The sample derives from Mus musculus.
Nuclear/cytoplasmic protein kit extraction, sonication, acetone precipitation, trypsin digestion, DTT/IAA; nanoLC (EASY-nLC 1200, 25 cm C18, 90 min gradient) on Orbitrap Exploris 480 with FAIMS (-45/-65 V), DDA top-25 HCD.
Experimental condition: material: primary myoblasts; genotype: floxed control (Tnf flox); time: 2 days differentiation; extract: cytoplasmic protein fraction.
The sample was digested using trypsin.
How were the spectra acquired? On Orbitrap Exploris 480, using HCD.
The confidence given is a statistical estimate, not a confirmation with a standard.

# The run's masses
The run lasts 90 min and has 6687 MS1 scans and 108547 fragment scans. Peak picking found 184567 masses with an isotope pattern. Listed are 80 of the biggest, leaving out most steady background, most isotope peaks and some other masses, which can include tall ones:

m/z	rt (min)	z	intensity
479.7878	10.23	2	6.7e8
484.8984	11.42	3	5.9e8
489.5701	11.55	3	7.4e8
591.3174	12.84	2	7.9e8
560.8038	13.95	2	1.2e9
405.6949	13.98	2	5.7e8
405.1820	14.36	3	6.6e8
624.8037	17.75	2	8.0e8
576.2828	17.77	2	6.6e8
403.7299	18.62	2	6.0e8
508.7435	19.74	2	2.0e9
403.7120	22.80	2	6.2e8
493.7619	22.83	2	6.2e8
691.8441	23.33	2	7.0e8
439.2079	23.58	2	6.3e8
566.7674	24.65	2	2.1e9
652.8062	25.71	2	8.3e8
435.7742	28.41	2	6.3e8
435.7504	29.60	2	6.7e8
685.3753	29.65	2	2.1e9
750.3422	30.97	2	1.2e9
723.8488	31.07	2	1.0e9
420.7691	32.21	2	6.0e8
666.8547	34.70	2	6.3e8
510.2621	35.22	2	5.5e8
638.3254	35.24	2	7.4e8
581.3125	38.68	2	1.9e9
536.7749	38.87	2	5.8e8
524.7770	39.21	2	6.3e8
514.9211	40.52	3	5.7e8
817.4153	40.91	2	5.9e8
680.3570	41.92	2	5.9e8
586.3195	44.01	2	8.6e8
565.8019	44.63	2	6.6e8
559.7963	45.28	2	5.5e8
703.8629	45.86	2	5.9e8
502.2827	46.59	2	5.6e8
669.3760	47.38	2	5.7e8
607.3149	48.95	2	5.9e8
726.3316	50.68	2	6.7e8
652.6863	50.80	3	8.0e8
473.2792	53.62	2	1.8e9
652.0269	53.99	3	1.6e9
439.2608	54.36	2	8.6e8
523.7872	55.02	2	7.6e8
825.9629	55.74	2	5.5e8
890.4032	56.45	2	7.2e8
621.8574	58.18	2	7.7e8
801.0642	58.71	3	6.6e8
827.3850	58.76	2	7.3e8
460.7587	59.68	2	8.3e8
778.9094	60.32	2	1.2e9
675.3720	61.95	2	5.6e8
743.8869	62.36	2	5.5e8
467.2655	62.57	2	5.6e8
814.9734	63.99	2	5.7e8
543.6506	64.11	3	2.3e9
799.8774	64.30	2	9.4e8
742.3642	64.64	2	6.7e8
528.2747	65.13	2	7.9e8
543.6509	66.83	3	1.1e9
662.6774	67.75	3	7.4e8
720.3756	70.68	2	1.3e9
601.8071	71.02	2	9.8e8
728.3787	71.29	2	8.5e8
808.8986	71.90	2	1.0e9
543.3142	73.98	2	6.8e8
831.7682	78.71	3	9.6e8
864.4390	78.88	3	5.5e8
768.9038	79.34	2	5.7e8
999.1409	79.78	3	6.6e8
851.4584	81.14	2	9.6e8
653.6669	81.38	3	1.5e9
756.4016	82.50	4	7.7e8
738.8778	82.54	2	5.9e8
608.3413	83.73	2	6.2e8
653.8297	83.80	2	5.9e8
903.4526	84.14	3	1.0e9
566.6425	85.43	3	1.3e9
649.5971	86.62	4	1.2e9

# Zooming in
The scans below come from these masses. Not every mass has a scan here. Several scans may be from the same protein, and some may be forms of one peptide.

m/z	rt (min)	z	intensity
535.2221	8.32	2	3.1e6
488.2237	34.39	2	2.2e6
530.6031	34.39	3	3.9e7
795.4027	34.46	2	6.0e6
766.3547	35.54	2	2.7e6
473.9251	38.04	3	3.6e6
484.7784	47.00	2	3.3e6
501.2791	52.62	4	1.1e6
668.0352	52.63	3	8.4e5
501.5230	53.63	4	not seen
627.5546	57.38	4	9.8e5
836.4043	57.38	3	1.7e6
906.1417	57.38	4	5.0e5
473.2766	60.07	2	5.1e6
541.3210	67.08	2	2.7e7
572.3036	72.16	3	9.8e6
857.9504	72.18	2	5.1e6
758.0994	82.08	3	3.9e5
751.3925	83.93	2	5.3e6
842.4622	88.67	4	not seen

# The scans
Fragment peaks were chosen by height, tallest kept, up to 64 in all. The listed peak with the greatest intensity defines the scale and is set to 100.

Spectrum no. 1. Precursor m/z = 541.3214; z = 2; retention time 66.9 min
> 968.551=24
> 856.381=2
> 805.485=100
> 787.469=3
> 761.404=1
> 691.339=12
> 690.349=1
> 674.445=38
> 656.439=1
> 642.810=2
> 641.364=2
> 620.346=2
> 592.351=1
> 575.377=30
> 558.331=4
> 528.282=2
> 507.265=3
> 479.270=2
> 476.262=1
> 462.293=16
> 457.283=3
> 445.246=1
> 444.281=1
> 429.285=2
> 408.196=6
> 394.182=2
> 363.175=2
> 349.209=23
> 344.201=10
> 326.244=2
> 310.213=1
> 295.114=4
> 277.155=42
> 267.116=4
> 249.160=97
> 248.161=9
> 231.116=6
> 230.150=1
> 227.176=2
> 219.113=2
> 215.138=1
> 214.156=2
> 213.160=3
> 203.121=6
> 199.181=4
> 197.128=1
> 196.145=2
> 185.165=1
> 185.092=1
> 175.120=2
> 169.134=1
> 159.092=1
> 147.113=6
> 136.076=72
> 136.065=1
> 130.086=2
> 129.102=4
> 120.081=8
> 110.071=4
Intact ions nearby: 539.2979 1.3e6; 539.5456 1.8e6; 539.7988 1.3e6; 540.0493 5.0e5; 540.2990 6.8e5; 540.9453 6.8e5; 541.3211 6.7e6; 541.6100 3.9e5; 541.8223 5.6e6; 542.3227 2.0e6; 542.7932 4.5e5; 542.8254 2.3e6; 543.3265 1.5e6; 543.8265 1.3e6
Peptide candidates:
  LYMVLITTK (prob. 99%)
Source protein: Coatomer subunit delta (Arcn1, Q5XJY5)
Marked peaks: 805.485 y7, 249.160 a2, 136.076 Y immonium, 277.155 b2, 674.445 y6, 575.377 y5, 968.551 y8, 349.209 y3, 462.293 y4, 344.201 MVL internal, 248.161 y2, 231.116 MV internal, 203.121 MV-CO internal, 147.113 y1, 408.196 b3, 199.181 LI-CO internal, 267.116 YM-CO internal, 129.102 y1-H2O, 295.114 YM internal, 457.283 MVLI internal, 213.160 VL internal, 787.469 y7-H2O, 507.265 b4, 227.176 LI internal, 394.182 YMV internal, 130.086 y1-NH3, 479.270 a4, 620.346 b5, 326.244 VLI internal, 197.128 IT-H2O internal, 230.150 y2-H2O, 185.165 VL-CO internal, 656.439 y6-H2O, 476.262 y8-NH3++, 215.138 IT internal, 444.281 y4-H2O, 592.351 a5

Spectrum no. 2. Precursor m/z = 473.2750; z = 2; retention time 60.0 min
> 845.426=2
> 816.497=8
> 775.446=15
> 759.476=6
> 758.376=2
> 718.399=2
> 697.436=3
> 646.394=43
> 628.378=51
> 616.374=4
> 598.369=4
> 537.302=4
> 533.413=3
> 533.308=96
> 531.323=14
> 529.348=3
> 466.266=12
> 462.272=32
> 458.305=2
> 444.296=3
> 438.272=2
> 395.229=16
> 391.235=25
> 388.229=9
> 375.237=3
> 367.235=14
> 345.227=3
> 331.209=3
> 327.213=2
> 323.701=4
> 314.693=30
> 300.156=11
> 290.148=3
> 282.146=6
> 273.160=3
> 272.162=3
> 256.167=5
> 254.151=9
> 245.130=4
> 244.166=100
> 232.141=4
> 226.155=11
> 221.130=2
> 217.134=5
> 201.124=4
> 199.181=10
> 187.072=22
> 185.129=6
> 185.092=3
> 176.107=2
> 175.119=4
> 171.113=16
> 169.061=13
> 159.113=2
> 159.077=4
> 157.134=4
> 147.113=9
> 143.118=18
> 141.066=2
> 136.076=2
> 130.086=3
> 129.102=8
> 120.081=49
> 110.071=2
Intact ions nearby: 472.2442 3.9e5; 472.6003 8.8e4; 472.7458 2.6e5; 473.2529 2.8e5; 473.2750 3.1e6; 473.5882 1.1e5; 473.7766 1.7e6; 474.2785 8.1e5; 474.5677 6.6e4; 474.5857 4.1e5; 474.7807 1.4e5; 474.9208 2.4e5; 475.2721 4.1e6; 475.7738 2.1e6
Peptide candidates:
  EGLLAAFPK (prob. 99%)
Source protein: Coatomer subunit delta (Arcn1, Q5XJY5)
Marked peaks: 244.166 y2, 533.308 y5, 120.081 F immonium, 646.394 y6, 462.272 y4, 391.235 y3, 187.072 b2, 143.118 GL-CO internal, 395.229 b4-H2O, 171.113 GL internal, 169.061 b2-H2O, 466.266 b5-H2O, 300.156 b3, 226.155 y2-H2O, 147.113 y1, 816.497 y8, 129.102 y1-H2O, 282.146 b3-H2O, 185.129 LA internal, 759.476 y7, 256.167 LAA internal, 217.134 FP-CO internal, 245.130 FP internal, 537.302 b6-H2O, 159.077 a2, 323.701 y6++, 157.134 LA-CO internal, 290.148 AAF internal, 272.162 a3, 130.086 y1-NH3

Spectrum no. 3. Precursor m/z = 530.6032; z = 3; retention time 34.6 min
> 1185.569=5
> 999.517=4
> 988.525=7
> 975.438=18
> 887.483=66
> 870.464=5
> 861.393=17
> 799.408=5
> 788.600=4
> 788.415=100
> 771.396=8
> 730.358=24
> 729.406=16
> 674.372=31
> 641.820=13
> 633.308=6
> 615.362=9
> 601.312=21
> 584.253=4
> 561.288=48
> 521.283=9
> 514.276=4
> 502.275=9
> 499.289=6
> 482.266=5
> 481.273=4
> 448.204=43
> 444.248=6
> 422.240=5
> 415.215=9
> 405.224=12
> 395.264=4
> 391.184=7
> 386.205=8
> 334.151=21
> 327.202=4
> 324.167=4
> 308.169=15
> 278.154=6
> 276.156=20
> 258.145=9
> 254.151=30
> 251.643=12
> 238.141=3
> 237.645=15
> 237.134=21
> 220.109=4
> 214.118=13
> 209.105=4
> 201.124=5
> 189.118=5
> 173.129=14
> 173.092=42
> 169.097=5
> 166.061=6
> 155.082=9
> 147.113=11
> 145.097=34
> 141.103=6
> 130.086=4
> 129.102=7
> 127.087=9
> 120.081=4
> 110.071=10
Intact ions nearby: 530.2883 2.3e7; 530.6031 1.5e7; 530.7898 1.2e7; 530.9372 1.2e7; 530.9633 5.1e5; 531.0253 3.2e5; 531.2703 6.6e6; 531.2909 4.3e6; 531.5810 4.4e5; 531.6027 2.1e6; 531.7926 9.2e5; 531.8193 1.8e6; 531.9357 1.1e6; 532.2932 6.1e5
Peptide candidates:
  VHAPPINMESVHMK (prob. 99%)
Source protein: Coatomer subunit delta (Arcn1, Q5XJY5)
Marked peaks: 730.358 y6, 601.312 y5, 237.134 b2, 975.438 y8, 861.393 y7, 729.406 b7, 308.169 b3, 641.820 y11++, 405.224 b4, 251.643 b5++, 147.113 y1, 110.071 H immonium, 615.362 b6, 415.215 y3, 502.275 b5, 129.102 y1-H2O, 278.154 y2, 633.308 y11-NH3++, 422.240 PPIN internal, 1185.569 y10, 130.086 y1-NH3, 514.276 y4, 324.167 SVH internal
Probable second peptide in the scan: ATVNLLGDEK/2 at m/z 530.29, with 173.092 b2, 276.156 y2, 386.205 b4, 391.184 y3, 448.204 y4, 499.289 b5, 561.288 y5, 674.372 y6, 788.415 y7, 887.483 y8, 988.525 y9

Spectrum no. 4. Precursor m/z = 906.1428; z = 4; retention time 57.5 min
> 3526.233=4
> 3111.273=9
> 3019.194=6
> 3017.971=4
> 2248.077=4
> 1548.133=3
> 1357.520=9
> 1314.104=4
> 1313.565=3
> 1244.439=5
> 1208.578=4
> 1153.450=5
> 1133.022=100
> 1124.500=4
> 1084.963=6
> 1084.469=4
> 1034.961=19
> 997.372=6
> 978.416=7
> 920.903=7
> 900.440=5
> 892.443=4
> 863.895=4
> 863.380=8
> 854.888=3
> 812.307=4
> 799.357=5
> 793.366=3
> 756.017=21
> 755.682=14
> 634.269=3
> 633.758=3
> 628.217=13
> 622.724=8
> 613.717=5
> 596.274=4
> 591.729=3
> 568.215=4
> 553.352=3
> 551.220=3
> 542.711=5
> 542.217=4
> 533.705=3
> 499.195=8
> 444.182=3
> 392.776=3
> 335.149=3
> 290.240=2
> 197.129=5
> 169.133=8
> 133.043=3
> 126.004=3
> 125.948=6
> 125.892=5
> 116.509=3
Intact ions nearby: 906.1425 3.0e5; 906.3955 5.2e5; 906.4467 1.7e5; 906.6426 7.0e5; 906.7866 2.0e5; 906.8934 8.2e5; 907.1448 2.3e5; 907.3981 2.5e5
Peptide candidates:
  SHNEC(+57.02)PSGQSC(+57.02)IPVLDDQC(+57.02)FVRPC(+57.02)TGVGEC(+57.02)R (prob. 90%)
Source protein: Protein jagged-1 (Jag1, Q9QXX0)
Marked peaks: 1133.022 y19++, 756.017 y19+++ isotope, 1034.961 y17++, 755.682 y19+++, 628.217 b5, 1357.520 b12, 863.380 y14++, 499.195 b9++, 169.133 PV-CO internal, 622.724 b11++, 978.416 y16++, 920.903 y15++, 1084.963 y18++ isotope, 997.372 b9, 1244.439 b11, 542.711 b10++, 799.357 y13++, 197.129 PV internal, 613.717 b11-H2O++, 812.307 b7, 1084.469 y18++, 1124.500 y19-NH3++, 596.274 y10++, 133.043 C(cam) immonium, 533.705 b10-H2O++, 335.149 y2, 854.888 y14-NH3++, 793.366 y20+++

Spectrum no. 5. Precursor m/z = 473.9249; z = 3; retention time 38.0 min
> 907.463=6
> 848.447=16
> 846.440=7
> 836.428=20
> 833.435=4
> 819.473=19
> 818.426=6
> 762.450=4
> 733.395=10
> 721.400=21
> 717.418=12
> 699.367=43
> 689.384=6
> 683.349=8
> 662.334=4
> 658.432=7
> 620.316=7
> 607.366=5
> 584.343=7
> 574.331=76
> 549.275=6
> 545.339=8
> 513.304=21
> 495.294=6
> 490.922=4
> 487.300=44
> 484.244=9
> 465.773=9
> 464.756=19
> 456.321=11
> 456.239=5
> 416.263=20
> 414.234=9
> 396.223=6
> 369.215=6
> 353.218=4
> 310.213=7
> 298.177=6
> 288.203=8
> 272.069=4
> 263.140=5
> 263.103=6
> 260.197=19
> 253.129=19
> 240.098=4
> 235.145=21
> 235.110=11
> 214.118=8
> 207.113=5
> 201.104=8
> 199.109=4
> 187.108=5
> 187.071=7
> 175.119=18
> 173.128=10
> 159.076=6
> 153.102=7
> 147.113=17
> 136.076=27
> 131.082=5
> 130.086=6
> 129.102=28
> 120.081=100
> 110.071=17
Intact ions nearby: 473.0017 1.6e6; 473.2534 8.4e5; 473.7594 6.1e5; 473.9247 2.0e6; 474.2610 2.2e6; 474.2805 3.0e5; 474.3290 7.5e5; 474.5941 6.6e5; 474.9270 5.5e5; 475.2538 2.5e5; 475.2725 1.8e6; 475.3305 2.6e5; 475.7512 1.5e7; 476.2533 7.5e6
Peptide candidates:
  KSPTVADFSAQIR (prob. 99%)
Source protein: Cullin-associated NEDD8-dissociated protein 2 (Cand2, Q6ZQ73)
Marked peaks: 120.081 F immonium, 574.331 y5, 487.300 y4, 699.367 b7, 721.400 y6, 513.304 b5, 836.428 y7, 416.263 y3, 175.119 y1, 235.110 FS internal, 414.234 b4, 484.244 PTVAD internal, 288.203 y2, 584.343 b6, 846.440 b8, 187.071 AD internal, 369.215 PTVA internal, 396.223 b4-H2O, 907.463 y8, 263.103 DF internal, 159.076 SA internal, 298.177 PTV internal, 495.294 b5-H2O, 207.113 FS-CO internal, 131.082 SA-CO internal, 199.109 b2-NH3

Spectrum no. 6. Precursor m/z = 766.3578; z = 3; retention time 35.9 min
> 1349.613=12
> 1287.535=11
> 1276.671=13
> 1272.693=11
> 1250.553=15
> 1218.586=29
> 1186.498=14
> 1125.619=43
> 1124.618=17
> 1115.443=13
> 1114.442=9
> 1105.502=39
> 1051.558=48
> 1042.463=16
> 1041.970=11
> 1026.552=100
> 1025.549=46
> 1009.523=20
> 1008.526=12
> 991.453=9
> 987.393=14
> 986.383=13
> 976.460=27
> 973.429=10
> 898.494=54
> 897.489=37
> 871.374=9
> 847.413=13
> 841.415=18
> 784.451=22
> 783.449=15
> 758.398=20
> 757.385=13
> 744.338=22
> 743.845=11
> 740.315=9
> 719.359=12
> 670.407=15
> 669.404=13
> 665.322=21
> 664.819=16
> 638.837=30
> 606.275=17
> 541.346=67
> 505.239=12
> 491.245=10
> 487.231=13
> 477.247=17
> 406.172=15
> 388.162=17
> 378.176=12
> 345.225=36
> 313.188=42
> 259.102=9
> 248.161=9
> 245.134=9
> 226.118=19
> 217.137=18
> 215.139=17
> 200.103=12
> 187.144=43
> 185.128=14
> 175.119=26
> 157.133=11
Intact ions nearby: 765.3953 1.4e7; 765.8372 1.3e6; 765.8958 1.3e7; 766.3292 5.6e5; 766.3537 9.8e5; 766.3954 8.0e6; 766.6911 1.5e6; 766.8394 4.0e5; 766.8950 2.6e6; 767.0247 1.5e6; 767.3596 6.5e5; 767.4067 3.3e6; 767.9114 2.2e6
Peptide candidates:
  TLTSSQAC(+57.02)VVC(+57.02)EEGYSLHQK (prob. 60%)
Source protein: Furin (Furin, P23188), if the peptide is right
Marked peaks: 187.144 a2, 215.139 b2, 1250.553 y10, 757.385 y6-H2O, 1349.613 y11, 1041.970 y18++, 991.453 y17++
Probable second peptide in the scan: GGGSFVQNNQPVGLR/2 at m/z 765.39, with 175.119 y1, 259.102 b4, 345.225 y3, 406.172 b5, 505.239 b6, 541.346 y5, 669.404 y6, 783.449 y7, 897.489 y8, 1025.549 y9, 1124.618 y10

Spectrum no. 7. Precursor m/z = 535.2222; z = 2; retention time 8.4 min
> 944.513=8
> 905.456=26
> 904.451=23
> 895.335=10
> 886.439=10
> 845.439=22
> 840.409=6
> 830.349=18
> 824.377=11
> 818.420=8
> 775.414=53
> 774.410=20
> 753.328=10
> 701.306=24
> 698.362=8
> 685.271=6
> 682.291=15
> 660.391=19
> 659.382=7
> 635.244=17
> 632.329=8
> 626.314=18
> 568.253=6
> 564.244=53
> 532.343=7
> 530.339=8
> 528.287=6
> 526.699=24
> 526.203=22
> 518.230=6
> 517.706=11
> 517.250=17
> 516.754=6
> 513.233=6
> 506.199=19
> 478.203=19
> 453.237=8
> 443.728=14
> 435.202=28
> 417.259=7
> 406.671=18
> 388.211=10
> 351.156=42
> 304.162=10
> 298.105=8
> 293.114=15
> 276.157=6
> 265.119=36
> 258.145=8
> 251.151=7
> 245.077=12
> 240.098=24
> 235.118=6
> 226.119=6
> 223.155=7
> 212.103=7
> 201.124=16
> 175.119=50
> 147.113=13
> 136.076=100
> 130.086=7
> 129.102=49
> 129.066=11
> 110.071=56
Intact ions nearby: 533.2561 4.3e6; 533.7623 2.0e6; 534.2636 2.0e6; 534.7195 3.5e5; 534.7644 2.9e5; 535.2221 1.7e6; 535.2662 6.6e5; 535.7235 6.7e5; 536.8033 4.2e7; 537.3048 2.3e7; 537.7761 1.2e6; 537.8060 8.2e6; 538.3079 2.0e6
Peptide candidates:
  (-17.03)-QQEHEMER (prob. 99%)
Source protein: Large ribosomal subunit protein mL40 (Mrpl40, Q9Z2Q5)
Marked peaks: 110.071 H immonium, 564.244 y4, 175.119 y1, 351.156 y5++, 435.202 y3, 240.098 b2, 701.306 y5, 478.203 a4, 506.199 b4, 830.349 y6, 406.671 y6-H2O++, 635.244 b5, 304.162 y2, 895.335 b7, 212.103 a2

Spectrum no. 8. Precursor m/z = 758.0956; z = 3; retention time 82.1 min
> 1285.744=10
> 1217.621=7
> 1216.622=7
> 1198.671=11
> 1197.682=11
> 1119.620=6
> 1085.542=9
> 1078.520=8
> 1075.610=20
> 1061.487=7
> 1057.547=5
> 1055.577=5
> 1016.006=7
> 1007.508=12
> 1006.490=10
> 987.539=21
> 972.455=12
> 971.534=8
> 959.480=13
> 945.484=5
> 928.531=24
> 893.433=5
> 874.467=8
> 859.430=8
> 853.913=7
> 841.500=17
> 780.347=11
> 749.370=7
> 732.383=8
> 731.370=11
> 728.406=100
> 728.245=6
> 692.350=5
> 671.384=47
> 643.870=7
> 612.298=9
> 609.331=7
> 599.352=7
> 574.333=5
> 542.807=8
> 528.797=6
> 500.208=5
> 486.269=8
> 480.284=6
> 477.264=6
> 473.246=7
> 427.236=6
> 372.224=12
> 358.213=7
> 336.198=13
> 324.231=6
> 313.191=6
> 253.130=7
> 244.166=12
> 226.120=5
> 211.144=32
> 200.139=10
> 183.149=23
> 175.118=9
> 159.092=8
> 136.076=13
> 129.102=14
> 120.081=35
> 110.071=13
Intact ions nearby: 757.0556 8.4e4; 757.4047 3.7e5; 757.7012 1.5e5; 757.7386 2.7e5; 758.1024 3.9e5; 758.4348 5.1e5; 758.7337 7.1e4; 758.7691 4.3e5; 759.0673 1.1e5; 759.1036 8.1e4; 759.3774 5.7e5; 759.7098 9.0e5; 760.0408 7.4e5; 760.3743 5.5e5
Peptide candidates:
  LPSKPYSTLPIFSLGPSALQR (prob. 99%)
Source protein: Protein spire homolog 1 (Spire1, Q52KF3)
Marked peaks: 728.406 y7, 671.384 y6, 120.081 F immonium, 211.144 b2, 928.531 y9, 183.149 a2, 987.539 b9, 1075.610 y10, 841.500 y8, 336.198 y6++, 136.076 Y immonium, 1197.682 b11, 1285.744 y12, 175.118 y1, 542.807 b10++, 874.467 b8, 358.213 PIF internal, 599.352 b11++, 324.231 LPI internal, 574.333 y5

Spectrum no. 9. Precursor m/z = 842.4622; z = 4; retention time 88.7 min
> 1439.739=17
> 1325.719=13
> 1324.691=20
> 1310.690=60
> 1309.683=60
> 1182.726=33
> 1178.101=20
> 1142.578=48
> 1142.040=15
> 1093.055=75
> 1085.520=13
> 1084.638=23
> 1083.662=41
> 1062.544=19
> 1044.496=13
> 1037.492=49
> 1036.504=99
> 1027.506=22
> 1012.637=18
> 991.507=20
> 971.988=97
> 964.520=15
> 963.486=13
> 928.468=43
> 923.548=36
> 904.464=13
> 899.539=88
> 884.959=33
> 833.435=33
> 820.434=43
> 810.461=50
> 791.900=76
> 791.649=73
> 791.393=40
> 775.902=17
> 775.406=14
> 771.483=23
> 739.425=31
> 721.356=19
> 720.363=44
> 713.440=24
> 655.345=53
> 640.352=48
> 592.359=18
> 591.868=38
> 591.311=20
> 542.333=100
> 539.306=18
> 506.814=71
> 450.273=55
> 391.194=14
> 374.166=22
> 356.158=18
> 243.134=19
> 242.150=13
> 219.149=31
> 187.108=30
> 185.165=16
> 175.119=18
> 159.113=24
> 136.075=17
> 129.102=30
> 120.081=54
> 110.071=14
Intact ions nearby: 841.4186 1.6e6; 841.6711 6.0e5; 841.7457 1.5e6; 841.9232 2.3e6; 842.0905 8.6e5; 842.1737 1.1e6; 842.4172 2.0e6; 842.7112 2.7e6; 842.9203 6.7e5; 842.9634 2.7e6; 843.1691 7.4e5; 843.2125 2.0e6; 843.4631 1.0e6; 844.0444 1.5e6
Peptide candidates:
  SVFKPIVQIAVIESSESLDC(+57.02)QLLAVTHAGVR (prob. 99%)
Source protein: Nuclear pore complex protein Nup155 (Nup155, Q99P88)
Marked peaks: 542.333 b10++, 1036.504 y19++, 971.988 y18++, 899.539 b8, 1093.055 y20++, 506.814 b9++, 450.273 b8++, 120.081 F immonium, 810.461 y8, 640.352 y6, 1142.578 y21++, 820.434 y15++, 928.468 y17++, 1083.662 b10, 591.868 b11++, 923.548 y9, 884.959 y16++, 1182.726 b11, 739.425 y7, 187.108 b2, 159.113 a2, 771.483 b7, 1027.506 y19-H2O++, 1178.101 y22++, 243.134 IE internal, 175.119 y1, 539.306 y5, 1012.637 b9, 1439.739 y13, 110.071 H immonium, 242.150 QI internal, 963.486 y18-NH3++

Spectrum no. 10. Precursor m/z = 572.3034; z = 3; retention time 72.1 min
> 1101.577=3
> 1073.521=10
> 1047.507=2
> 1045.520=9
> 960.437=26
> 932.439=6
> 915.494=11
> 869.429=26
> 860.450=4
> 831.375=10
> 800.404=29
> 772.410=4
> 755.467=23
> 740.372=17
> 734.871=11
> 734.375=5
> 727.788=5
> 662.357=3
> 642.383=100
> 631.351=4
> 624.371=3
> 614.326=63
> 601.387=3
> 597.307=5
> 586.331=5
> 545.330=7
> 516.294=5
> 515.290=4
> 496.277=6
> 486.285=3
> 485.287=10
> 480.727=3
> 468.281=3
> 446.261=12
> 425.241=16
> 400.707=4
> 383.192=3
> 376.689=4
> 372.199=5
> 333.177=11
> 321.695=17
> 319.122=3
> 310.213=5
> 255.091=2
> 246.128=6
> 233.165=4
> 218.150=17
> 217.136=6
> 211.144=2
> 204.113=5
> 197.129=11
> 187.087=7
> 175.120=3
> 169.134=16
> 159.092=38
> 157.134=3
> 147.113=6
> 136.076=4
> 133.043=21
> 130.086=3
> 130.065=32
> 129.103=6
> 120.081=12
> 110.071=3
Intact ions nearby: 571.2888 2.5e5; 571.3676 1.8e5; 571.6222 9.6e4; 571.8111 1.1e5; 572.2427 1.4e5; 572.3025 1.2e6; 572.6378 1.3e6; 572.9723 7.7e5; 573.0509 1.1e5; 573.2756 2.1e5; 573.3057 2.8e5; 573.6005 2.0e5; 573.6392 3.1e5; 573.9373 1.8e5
Peptide candidates:
  RNTLEWC(+57.02)LPVIDAK (prob. 99%)
Source protein: Coatomer subunit delta (Arcn1, Q5XJY5)
Marked peaks: 642.383 y6, 614.326 b5, 159.092 W immonium, 800.404 b6, 960.437 b7, 755.467 y7, 133.043 C(cam) immonium, 321.695 y6++, 218.150 y2, 740.372 b12-H2O++, 425.241 PVID internal, 169.134 PV-CO internal, 446.261 y4, 915.494 y8, 333.177 y3, 197.129 PV internal, 485.287 b4, 1073.521 b8, 1045.520 a8, 545.330 y5, 496.277 PVIDA internal, 129.103 y1-H2O, 932.439 a7, 147.113 y1, 310.213 LPV internal, 372.199 b3, 586.331 a5, 772.410 a6, 400.707 b6++, 480.727 b7++, 1101.577 y9, 130.086 y1-NH3, 624.371 y6-H2O, 211.144 LP internal

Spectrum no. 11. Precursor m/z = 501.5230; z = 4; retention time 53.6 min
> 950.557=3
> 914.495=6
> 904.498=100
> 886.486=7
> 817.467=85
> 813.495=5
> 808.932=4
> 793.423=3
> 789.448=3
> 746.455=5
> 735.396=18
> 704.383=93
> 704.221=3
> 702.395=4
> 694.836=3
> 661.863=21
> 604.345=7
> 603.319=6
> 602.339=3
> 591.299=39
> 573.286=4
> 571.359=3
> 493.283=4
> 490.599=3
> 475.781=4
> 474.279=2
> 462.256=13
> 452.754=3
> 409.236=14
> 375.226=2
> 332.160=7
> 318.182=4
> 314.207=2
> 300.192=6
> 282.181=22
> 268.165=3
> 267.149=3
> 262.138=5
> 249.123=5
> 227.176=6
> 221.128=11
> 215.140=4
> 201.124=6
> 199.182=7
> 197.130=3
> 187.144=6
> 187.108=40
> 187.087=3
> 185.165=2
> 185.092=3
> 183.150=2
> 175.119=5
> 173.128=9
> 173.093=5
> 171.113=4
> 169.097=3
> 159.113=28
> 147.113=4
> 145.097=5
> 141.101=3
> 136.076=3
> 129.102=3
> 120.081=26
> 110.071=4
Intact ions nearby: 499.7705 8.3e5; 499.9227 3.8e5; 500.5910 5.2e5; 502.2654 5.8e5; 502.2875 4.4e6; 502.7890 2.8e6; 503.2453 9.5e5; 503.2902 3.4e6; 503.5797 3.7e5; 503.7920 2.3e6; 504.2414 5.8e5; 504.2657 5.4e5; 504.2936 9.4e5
Peptide candidates:
  ATLTFFN(+0.98)SAVHNKPSLVR (prob. 95%)
Source protein: Cullin-associated NEDD8-dissociated protein 2 (Cand2, Q6ZQ73)
Marked peaks: 120.081 F immonium, 661.863 y12++, 735.396 y13++, 604.345 y11++, 145.097 a2, 173.093 b2, 813.495 y7, 175.119 y1, 808.932 y14++, 475.781 y8++, 110.071 H immonium, 950.557 y8, 571.359 y5, 268.165 b3-H2O, 490.599 y13+++

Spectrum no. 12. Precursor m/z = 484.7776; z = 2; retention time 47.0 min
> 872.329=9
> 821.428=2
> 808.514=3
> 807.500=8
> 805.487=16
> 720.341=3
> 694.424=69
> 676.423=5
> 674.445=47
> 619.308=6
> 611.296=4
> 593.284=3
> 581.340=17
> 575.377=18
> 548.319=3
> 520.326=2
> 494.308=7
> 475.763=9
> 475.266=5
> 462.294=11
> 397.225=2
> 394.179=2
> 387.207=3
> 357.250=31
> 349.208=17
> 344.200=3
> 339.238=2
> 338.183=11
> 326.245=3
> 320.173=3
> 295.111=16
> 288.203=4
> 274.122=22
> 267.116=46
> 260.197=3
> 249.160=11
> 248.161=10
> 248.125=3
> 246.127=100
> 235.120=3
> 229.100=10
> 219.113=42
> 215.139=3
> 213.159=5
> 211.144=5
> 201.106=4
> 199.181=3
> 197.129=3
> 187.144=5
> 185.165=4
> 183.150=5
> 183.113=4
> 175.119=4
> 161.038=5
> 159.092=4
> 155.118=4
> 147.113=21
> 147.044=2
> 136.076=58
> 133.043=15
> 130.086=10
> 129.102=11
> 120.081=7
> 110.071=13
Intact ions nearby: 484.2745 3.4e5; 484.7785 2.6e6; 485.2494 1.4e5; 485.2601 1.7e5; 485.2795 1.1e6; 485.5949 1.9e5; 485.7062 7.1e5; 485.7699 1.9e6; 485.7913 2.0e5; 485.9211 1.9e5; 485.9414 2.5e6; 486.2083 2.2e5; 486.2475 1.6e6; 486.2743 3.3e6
Compared with scan 1, the neutral mass is about 113.09 Da lighter. Shared peaks include that scan's y1, y2, y3, y4, y5, y6 and y7. Moved by the same mass: scan 1's b3 to 295.111 (b2 here), b4 to 394.179 (b3 here).
Peptide candidates:
  YMVLITTK (prob. 99%)
Source protein: Coatomer subunit delta (Arcn1, Q5XJY5)
Marked peaks: 136.076 Y immonium, 674.445 y6, 267.116 a2, 147.113 y1, 575.377 y5, 349.208 y3, 805.487 y7, 295.111 b2, 129.102 y1-H2O, 462.294 y4, 130.086 y1-NH3, 248.161 y2, 344.200 MVL internal, 326.245 VLI internal, 394.179 b3

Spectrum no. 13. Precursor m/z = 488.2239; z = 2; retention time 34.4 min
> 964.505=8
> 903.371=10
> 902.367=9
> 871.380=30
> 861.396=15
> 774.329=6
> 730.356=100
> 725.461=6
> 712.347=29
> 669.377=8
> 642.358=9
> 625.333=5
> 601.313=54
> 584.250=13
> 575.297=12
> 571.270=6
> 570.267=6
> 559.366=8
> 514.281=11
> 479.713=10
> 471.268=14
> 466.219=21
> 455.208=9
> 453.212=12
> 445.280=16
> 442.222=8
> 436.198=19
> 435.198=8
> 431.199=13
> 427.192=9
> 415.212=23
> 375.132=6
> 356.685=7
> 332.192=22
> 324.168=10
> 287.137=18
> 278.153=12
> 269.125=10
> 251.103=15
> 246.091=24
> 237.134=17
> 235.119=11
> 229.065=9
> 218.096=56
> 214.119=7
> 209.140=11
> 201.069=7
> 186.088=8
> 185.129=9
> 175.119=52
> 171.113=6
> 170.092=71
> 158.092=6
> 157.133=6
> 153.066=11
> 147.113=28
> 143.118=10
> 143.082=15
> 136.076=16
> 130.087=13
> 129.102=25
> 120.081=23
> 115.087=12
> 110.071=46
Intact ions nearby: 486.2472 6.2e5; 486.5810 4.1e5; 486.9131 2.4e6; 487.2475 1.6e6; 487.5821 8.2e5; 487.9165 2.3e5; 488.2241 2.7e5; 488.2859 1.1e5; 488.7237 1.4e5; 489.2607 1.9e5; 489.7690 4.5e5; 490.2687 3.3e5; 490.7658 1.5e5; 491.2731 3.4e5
Against scan 3, this peptide measures about 614.35 Da lighter. The two peak together, so the shorter may have broken off the longer in the ion source. Recurring here: that scan's y1, y2, y3, y4, y5, y6 and y7.
Peptide candidates:
  NMESVHMK (prob. 99%)
Source protein: Coatomer subunit delta (Arcn1, Q5XJY5)
Marked peaks: 730.356 y6, 218.096 a2, 601.313 y5, 110.071 H immonium, 712.347 y6-H2O, 147.113 y1, 129.102 y1-H2O, 246.091 b2, 415.212 y3, 237.134 VH internal, 861.396 y7, 431.199 y7++, 130.087 y1-NH3, 453.212 ESVH internal, 278.153 y2, 209.140 VH-CO internal, 514.281 y4, 324.168 SVH internal, 479.713 precursor-NH3++, 455.208 SVHM internal, 229.065 b2-NH3, 375.132 b3

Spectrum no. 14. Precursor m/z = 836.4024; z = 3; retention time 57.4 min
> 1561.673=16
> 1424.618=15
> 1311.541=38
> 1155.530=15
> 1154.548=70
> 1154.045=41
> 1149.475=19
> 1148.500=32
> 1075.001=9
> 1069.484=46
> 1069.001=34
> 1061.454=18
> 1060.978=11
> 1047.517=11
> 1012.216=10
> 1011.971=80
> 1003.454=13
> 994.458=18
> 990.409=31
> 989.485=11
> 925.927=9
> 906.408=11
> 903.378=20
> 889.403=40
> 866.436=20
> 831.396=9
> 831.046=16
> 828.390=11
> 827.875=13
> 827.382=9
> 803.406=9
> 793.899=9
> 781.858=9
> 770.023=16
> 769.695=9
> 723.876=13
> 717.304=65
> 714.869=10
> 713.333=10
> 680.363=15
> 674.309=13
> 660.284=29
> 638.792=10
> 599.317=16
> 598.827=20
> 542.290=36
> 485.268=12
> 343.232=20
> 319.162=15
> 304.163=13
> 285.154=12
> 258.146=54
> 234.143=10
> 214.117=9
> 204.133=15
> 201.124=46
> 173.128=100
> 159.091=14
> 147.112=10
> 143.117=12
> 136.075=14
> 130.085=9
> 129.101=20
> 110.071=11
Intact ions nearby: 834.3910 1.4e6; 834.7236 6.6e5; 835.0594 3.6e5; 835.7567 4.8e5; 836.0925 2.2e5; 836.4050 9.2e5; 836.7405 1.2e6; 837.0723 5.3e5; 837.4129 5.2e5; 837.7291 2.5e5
Peptide candidates:
  SLGLNPNHIHIYSASWGPEDDGK (prob. 99%)
Source protein: Furin (Furin, P23188)
Marked peaks: 173.128 a2, 1011.971 y18++, 1154.548 y21++ isotope, 717.304 y7, 258.146 b3, 201.124 b2, 1154.045 y21++, 1311.541 y12, 542.290 b10++, 1069.001 y19++, 1148.500 y11, 990.409 y9, 660.284 y6, 903.378 y8, 129.101 y1-H2O, 598.827 b11++, 1061.454 y10, 770.023 y21+++ isotope, 1561.673 y14, 1424.618 y13, 204.133 y2, 319.162 y3, 680.363 b12++, 136.075 Y immonium, 159.091 W immonium, 723.876 b13++, 1003.454 y18-NH3++, 485.268 b5, 285.154 GLN internal, 110.071 H immonium, 906.408 y16++, 147.112 y1, 714.869 b13-H2O++, 769.695 y21+++, 793.899 b15-H2O++, 130.085 y1-NH3

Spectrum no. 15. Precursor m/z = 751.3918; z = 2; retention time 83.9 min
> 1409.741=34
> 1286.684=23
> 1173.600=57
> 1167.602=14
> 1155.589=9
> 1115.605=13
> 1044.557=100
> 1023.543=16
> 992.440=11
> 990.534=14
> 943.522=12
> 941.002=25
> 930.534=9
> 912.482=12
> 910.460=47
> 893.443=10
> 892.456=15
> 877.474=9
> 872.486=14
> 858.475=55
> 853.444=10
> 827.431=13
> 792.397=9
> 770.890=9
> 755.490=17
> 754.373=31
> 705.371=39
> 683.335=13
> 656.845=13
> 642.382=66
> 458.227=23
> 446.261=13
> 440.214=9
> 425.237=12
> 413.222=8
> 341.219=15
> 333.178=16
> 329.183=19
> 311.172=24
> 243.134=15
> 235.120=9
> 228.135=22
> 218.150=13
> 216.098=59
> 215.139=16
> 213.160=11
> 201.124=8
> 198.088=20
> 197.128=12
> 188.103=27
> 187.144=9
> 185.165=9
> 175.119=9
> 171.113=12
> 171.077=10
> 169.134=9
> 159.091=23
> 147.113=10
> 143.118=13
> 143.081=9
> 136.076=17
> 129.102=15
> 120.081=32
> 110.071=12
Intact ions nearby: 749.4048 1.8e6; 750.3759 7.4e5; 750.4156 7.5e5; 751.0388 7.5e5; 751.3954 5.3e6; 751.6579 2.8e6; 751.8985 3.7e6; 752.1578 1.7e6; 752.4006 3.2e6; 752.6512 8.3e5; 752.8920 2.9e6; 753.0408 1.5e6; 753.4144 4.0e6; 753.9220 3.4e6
Compared with scan 10, this peptide measures about 213.12 Da lighter. Shared peaks include scan 10's y1, y2, y3, y4 and y6.
Peptide candidates:
  NTLEWCLPVIDAK (prob. 99%)
Source protein: Coatomer subunit delta (Arcn1, Q5XJY5)
Marked peaks: 1044.557 y9, 642.382 y6, 216.098 b2, 1173.600 y10, 858.475 y8, 188.103 a2, 311.172 b3-H2O, 458.227 b4, 159.091 W immonium, 1286.684 y11, 198.088 b2-H2O, 329.183 b3, 215.139 TL internal, 333.178 y3, 243.134 LE internal, 129.102 y1-H2O, 446.261 y4, 218.150 y2, 425.237 PVID internal, 197.128 PV internal, 213.160 VI internal, 147.113 y1, 1155.589 y10-H2O, 440.214 b4-H2O, 169.134 PV-CO internal, 185.165 VI-CO internal, 187.144 TL-CO internal, 201.124 y2-NH3, 413.222 CLPV internal

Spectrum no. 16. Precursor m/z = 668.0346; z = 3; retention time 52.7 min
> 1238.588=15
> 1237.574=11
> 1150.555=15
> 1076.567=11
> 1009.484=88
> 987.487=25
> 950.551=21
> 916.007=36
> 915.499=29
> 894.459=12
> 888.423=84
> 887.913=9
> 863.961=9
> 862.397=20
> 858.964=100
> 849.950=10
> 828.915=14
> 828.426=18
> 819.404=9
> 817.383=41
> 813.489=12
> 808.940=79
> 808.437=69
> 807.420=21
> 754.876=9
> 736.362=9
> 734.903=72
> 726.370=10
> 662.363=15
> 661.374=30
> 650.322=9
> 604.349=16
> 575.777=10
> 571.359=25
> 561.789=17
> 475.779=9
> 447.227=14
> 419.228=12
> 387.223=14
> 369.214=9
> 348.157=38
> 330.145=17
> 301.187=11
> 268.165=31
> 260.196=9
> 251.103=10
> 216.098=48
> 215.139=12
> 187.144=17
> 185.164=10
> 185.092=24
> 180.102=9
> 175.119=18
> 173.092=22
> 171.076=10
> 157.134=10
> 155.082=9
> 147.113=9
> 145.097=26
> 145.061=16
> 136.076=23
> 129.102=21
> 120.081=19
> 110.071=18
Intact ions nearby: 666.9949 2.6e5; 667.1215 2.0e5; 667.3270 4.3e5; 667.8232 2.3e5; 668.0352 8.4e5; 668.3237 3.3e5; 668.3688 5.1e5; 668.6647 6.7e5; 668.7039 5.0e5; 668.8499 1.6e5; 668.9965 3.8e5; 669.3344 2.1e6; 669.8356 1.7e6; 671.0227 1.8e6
Compared with scan 11, this peptide measures about 0.98 Da lighter. Shared peaks include that scan's b2, y1, y5, y7, y8, y8++ and y11++. Shifted by that mass, divided by the ion's charge: that scan's y12++ to 661.374, y13++ to 734.903, y14++ to 808.437.
Peptide candidates:
  ATLTFFNSAVHNKPSLVR (prob. 99%)
Source protein: Cullin-associated NEDD8-dissociated protein 2 (Cand2, Q6ZQ73)
Marked peaks: 858.964 y15++, 808.940 y14++ isotope, 734.903 y13++, 808.437 y14++, 916.007 y16++ isotope, 268.165 b3-H2O, 661.374 y12++, 915.499 y16++, 145.097 a2, 571.359 y5, 173.092 b2, 950.551 y8, 120.081 F immonium, 110.071 H immonium, 175.119 y1, 604.349 y11++, 662.363 precursor-NH3+++, 387.223 b4, 813.489 y7, 849.950 y15-H2O++, 369.214 b4-H2O, 155.082 b2-H2O, 475.779 y8++

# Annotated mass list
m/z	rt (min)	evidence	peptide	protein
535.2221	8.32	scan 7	(-17.03)-QQEHEMER	Mrpl40
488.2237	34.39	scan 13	NMESVHMK	Arcn1
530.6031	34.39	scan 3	VHAPPINMESVHMK	Arcn1
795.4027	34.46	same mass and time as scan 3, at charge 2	VHAPPINMESVHMK	Arcn1
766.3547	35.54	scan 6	TLTSSQAC(+57.02)VVC(+57.02)EEGYSLHQK (uncertain)	Furin, if the peptide is right
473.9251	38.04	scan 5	KSPTVADFSAQIR	Cand2
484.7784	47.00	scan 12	YMVLITTK	Arcn1
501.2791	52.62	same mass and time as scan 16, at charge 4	ATLTFFNSAVHNKPSLVR	Cand2
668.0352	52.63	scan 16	ATLTFFNSAVHNKPSLVR	Cand2
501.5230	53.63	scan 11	ATLTFFN(+0.98)SAVHNKPSLVR	Cand2
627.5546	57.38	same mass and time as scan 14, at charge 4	SLGLNPNHIHIYSASWGPEDDGK	Furin
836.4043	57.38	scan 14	SLGLNPNHIHIYSASWGPEDDGK	Furin
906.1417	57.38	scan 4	SHNEC(+57.02)PSGQSC(+57.02)IPVLDDQC(+57.02)FVRPC(+57.02)TGVGEC(+57.02)R	Jag1
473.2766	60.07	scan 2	EGLLAAFPK	Arcn1
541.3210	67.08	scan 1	LYMVLITTK	Arcn1
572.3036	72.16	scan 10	RNTLEWC(+57.02)LPVIDAK	Arcn1
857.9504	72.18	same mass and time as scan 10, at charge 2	RNTLEWC(+57.02)LPVIDAK	Arcn1
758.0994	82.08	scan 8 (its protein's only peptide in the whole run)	LPSKPYSTLPIFSLGPSALQR	Spire1 (rests on one peptide)
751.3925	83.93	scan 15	NTLEWCLPVIDAK	Arcn1
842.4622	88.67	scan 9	SVFKPIVQIAVIESSESLDC(+57.02)QLLAVTHAGVR	Nup155

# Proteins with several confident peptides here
- Scans 1, 2, 3, 10, 12, 13 and 15: 7 peptides of Coatomer subunit delta (Arcn1, Q5XJY5). These scans cover residues 30-38, 64-72, 264-277 and 435-448 of its 511 residues.
- Scans 5, 11 and 16: 2 peptides of Cullin-associated NEDD8-dissociated protein 2 (Cand2, Q6ZQ73). These scans cover residues 1029-1046 and 1195-1207 of its 1235 residues.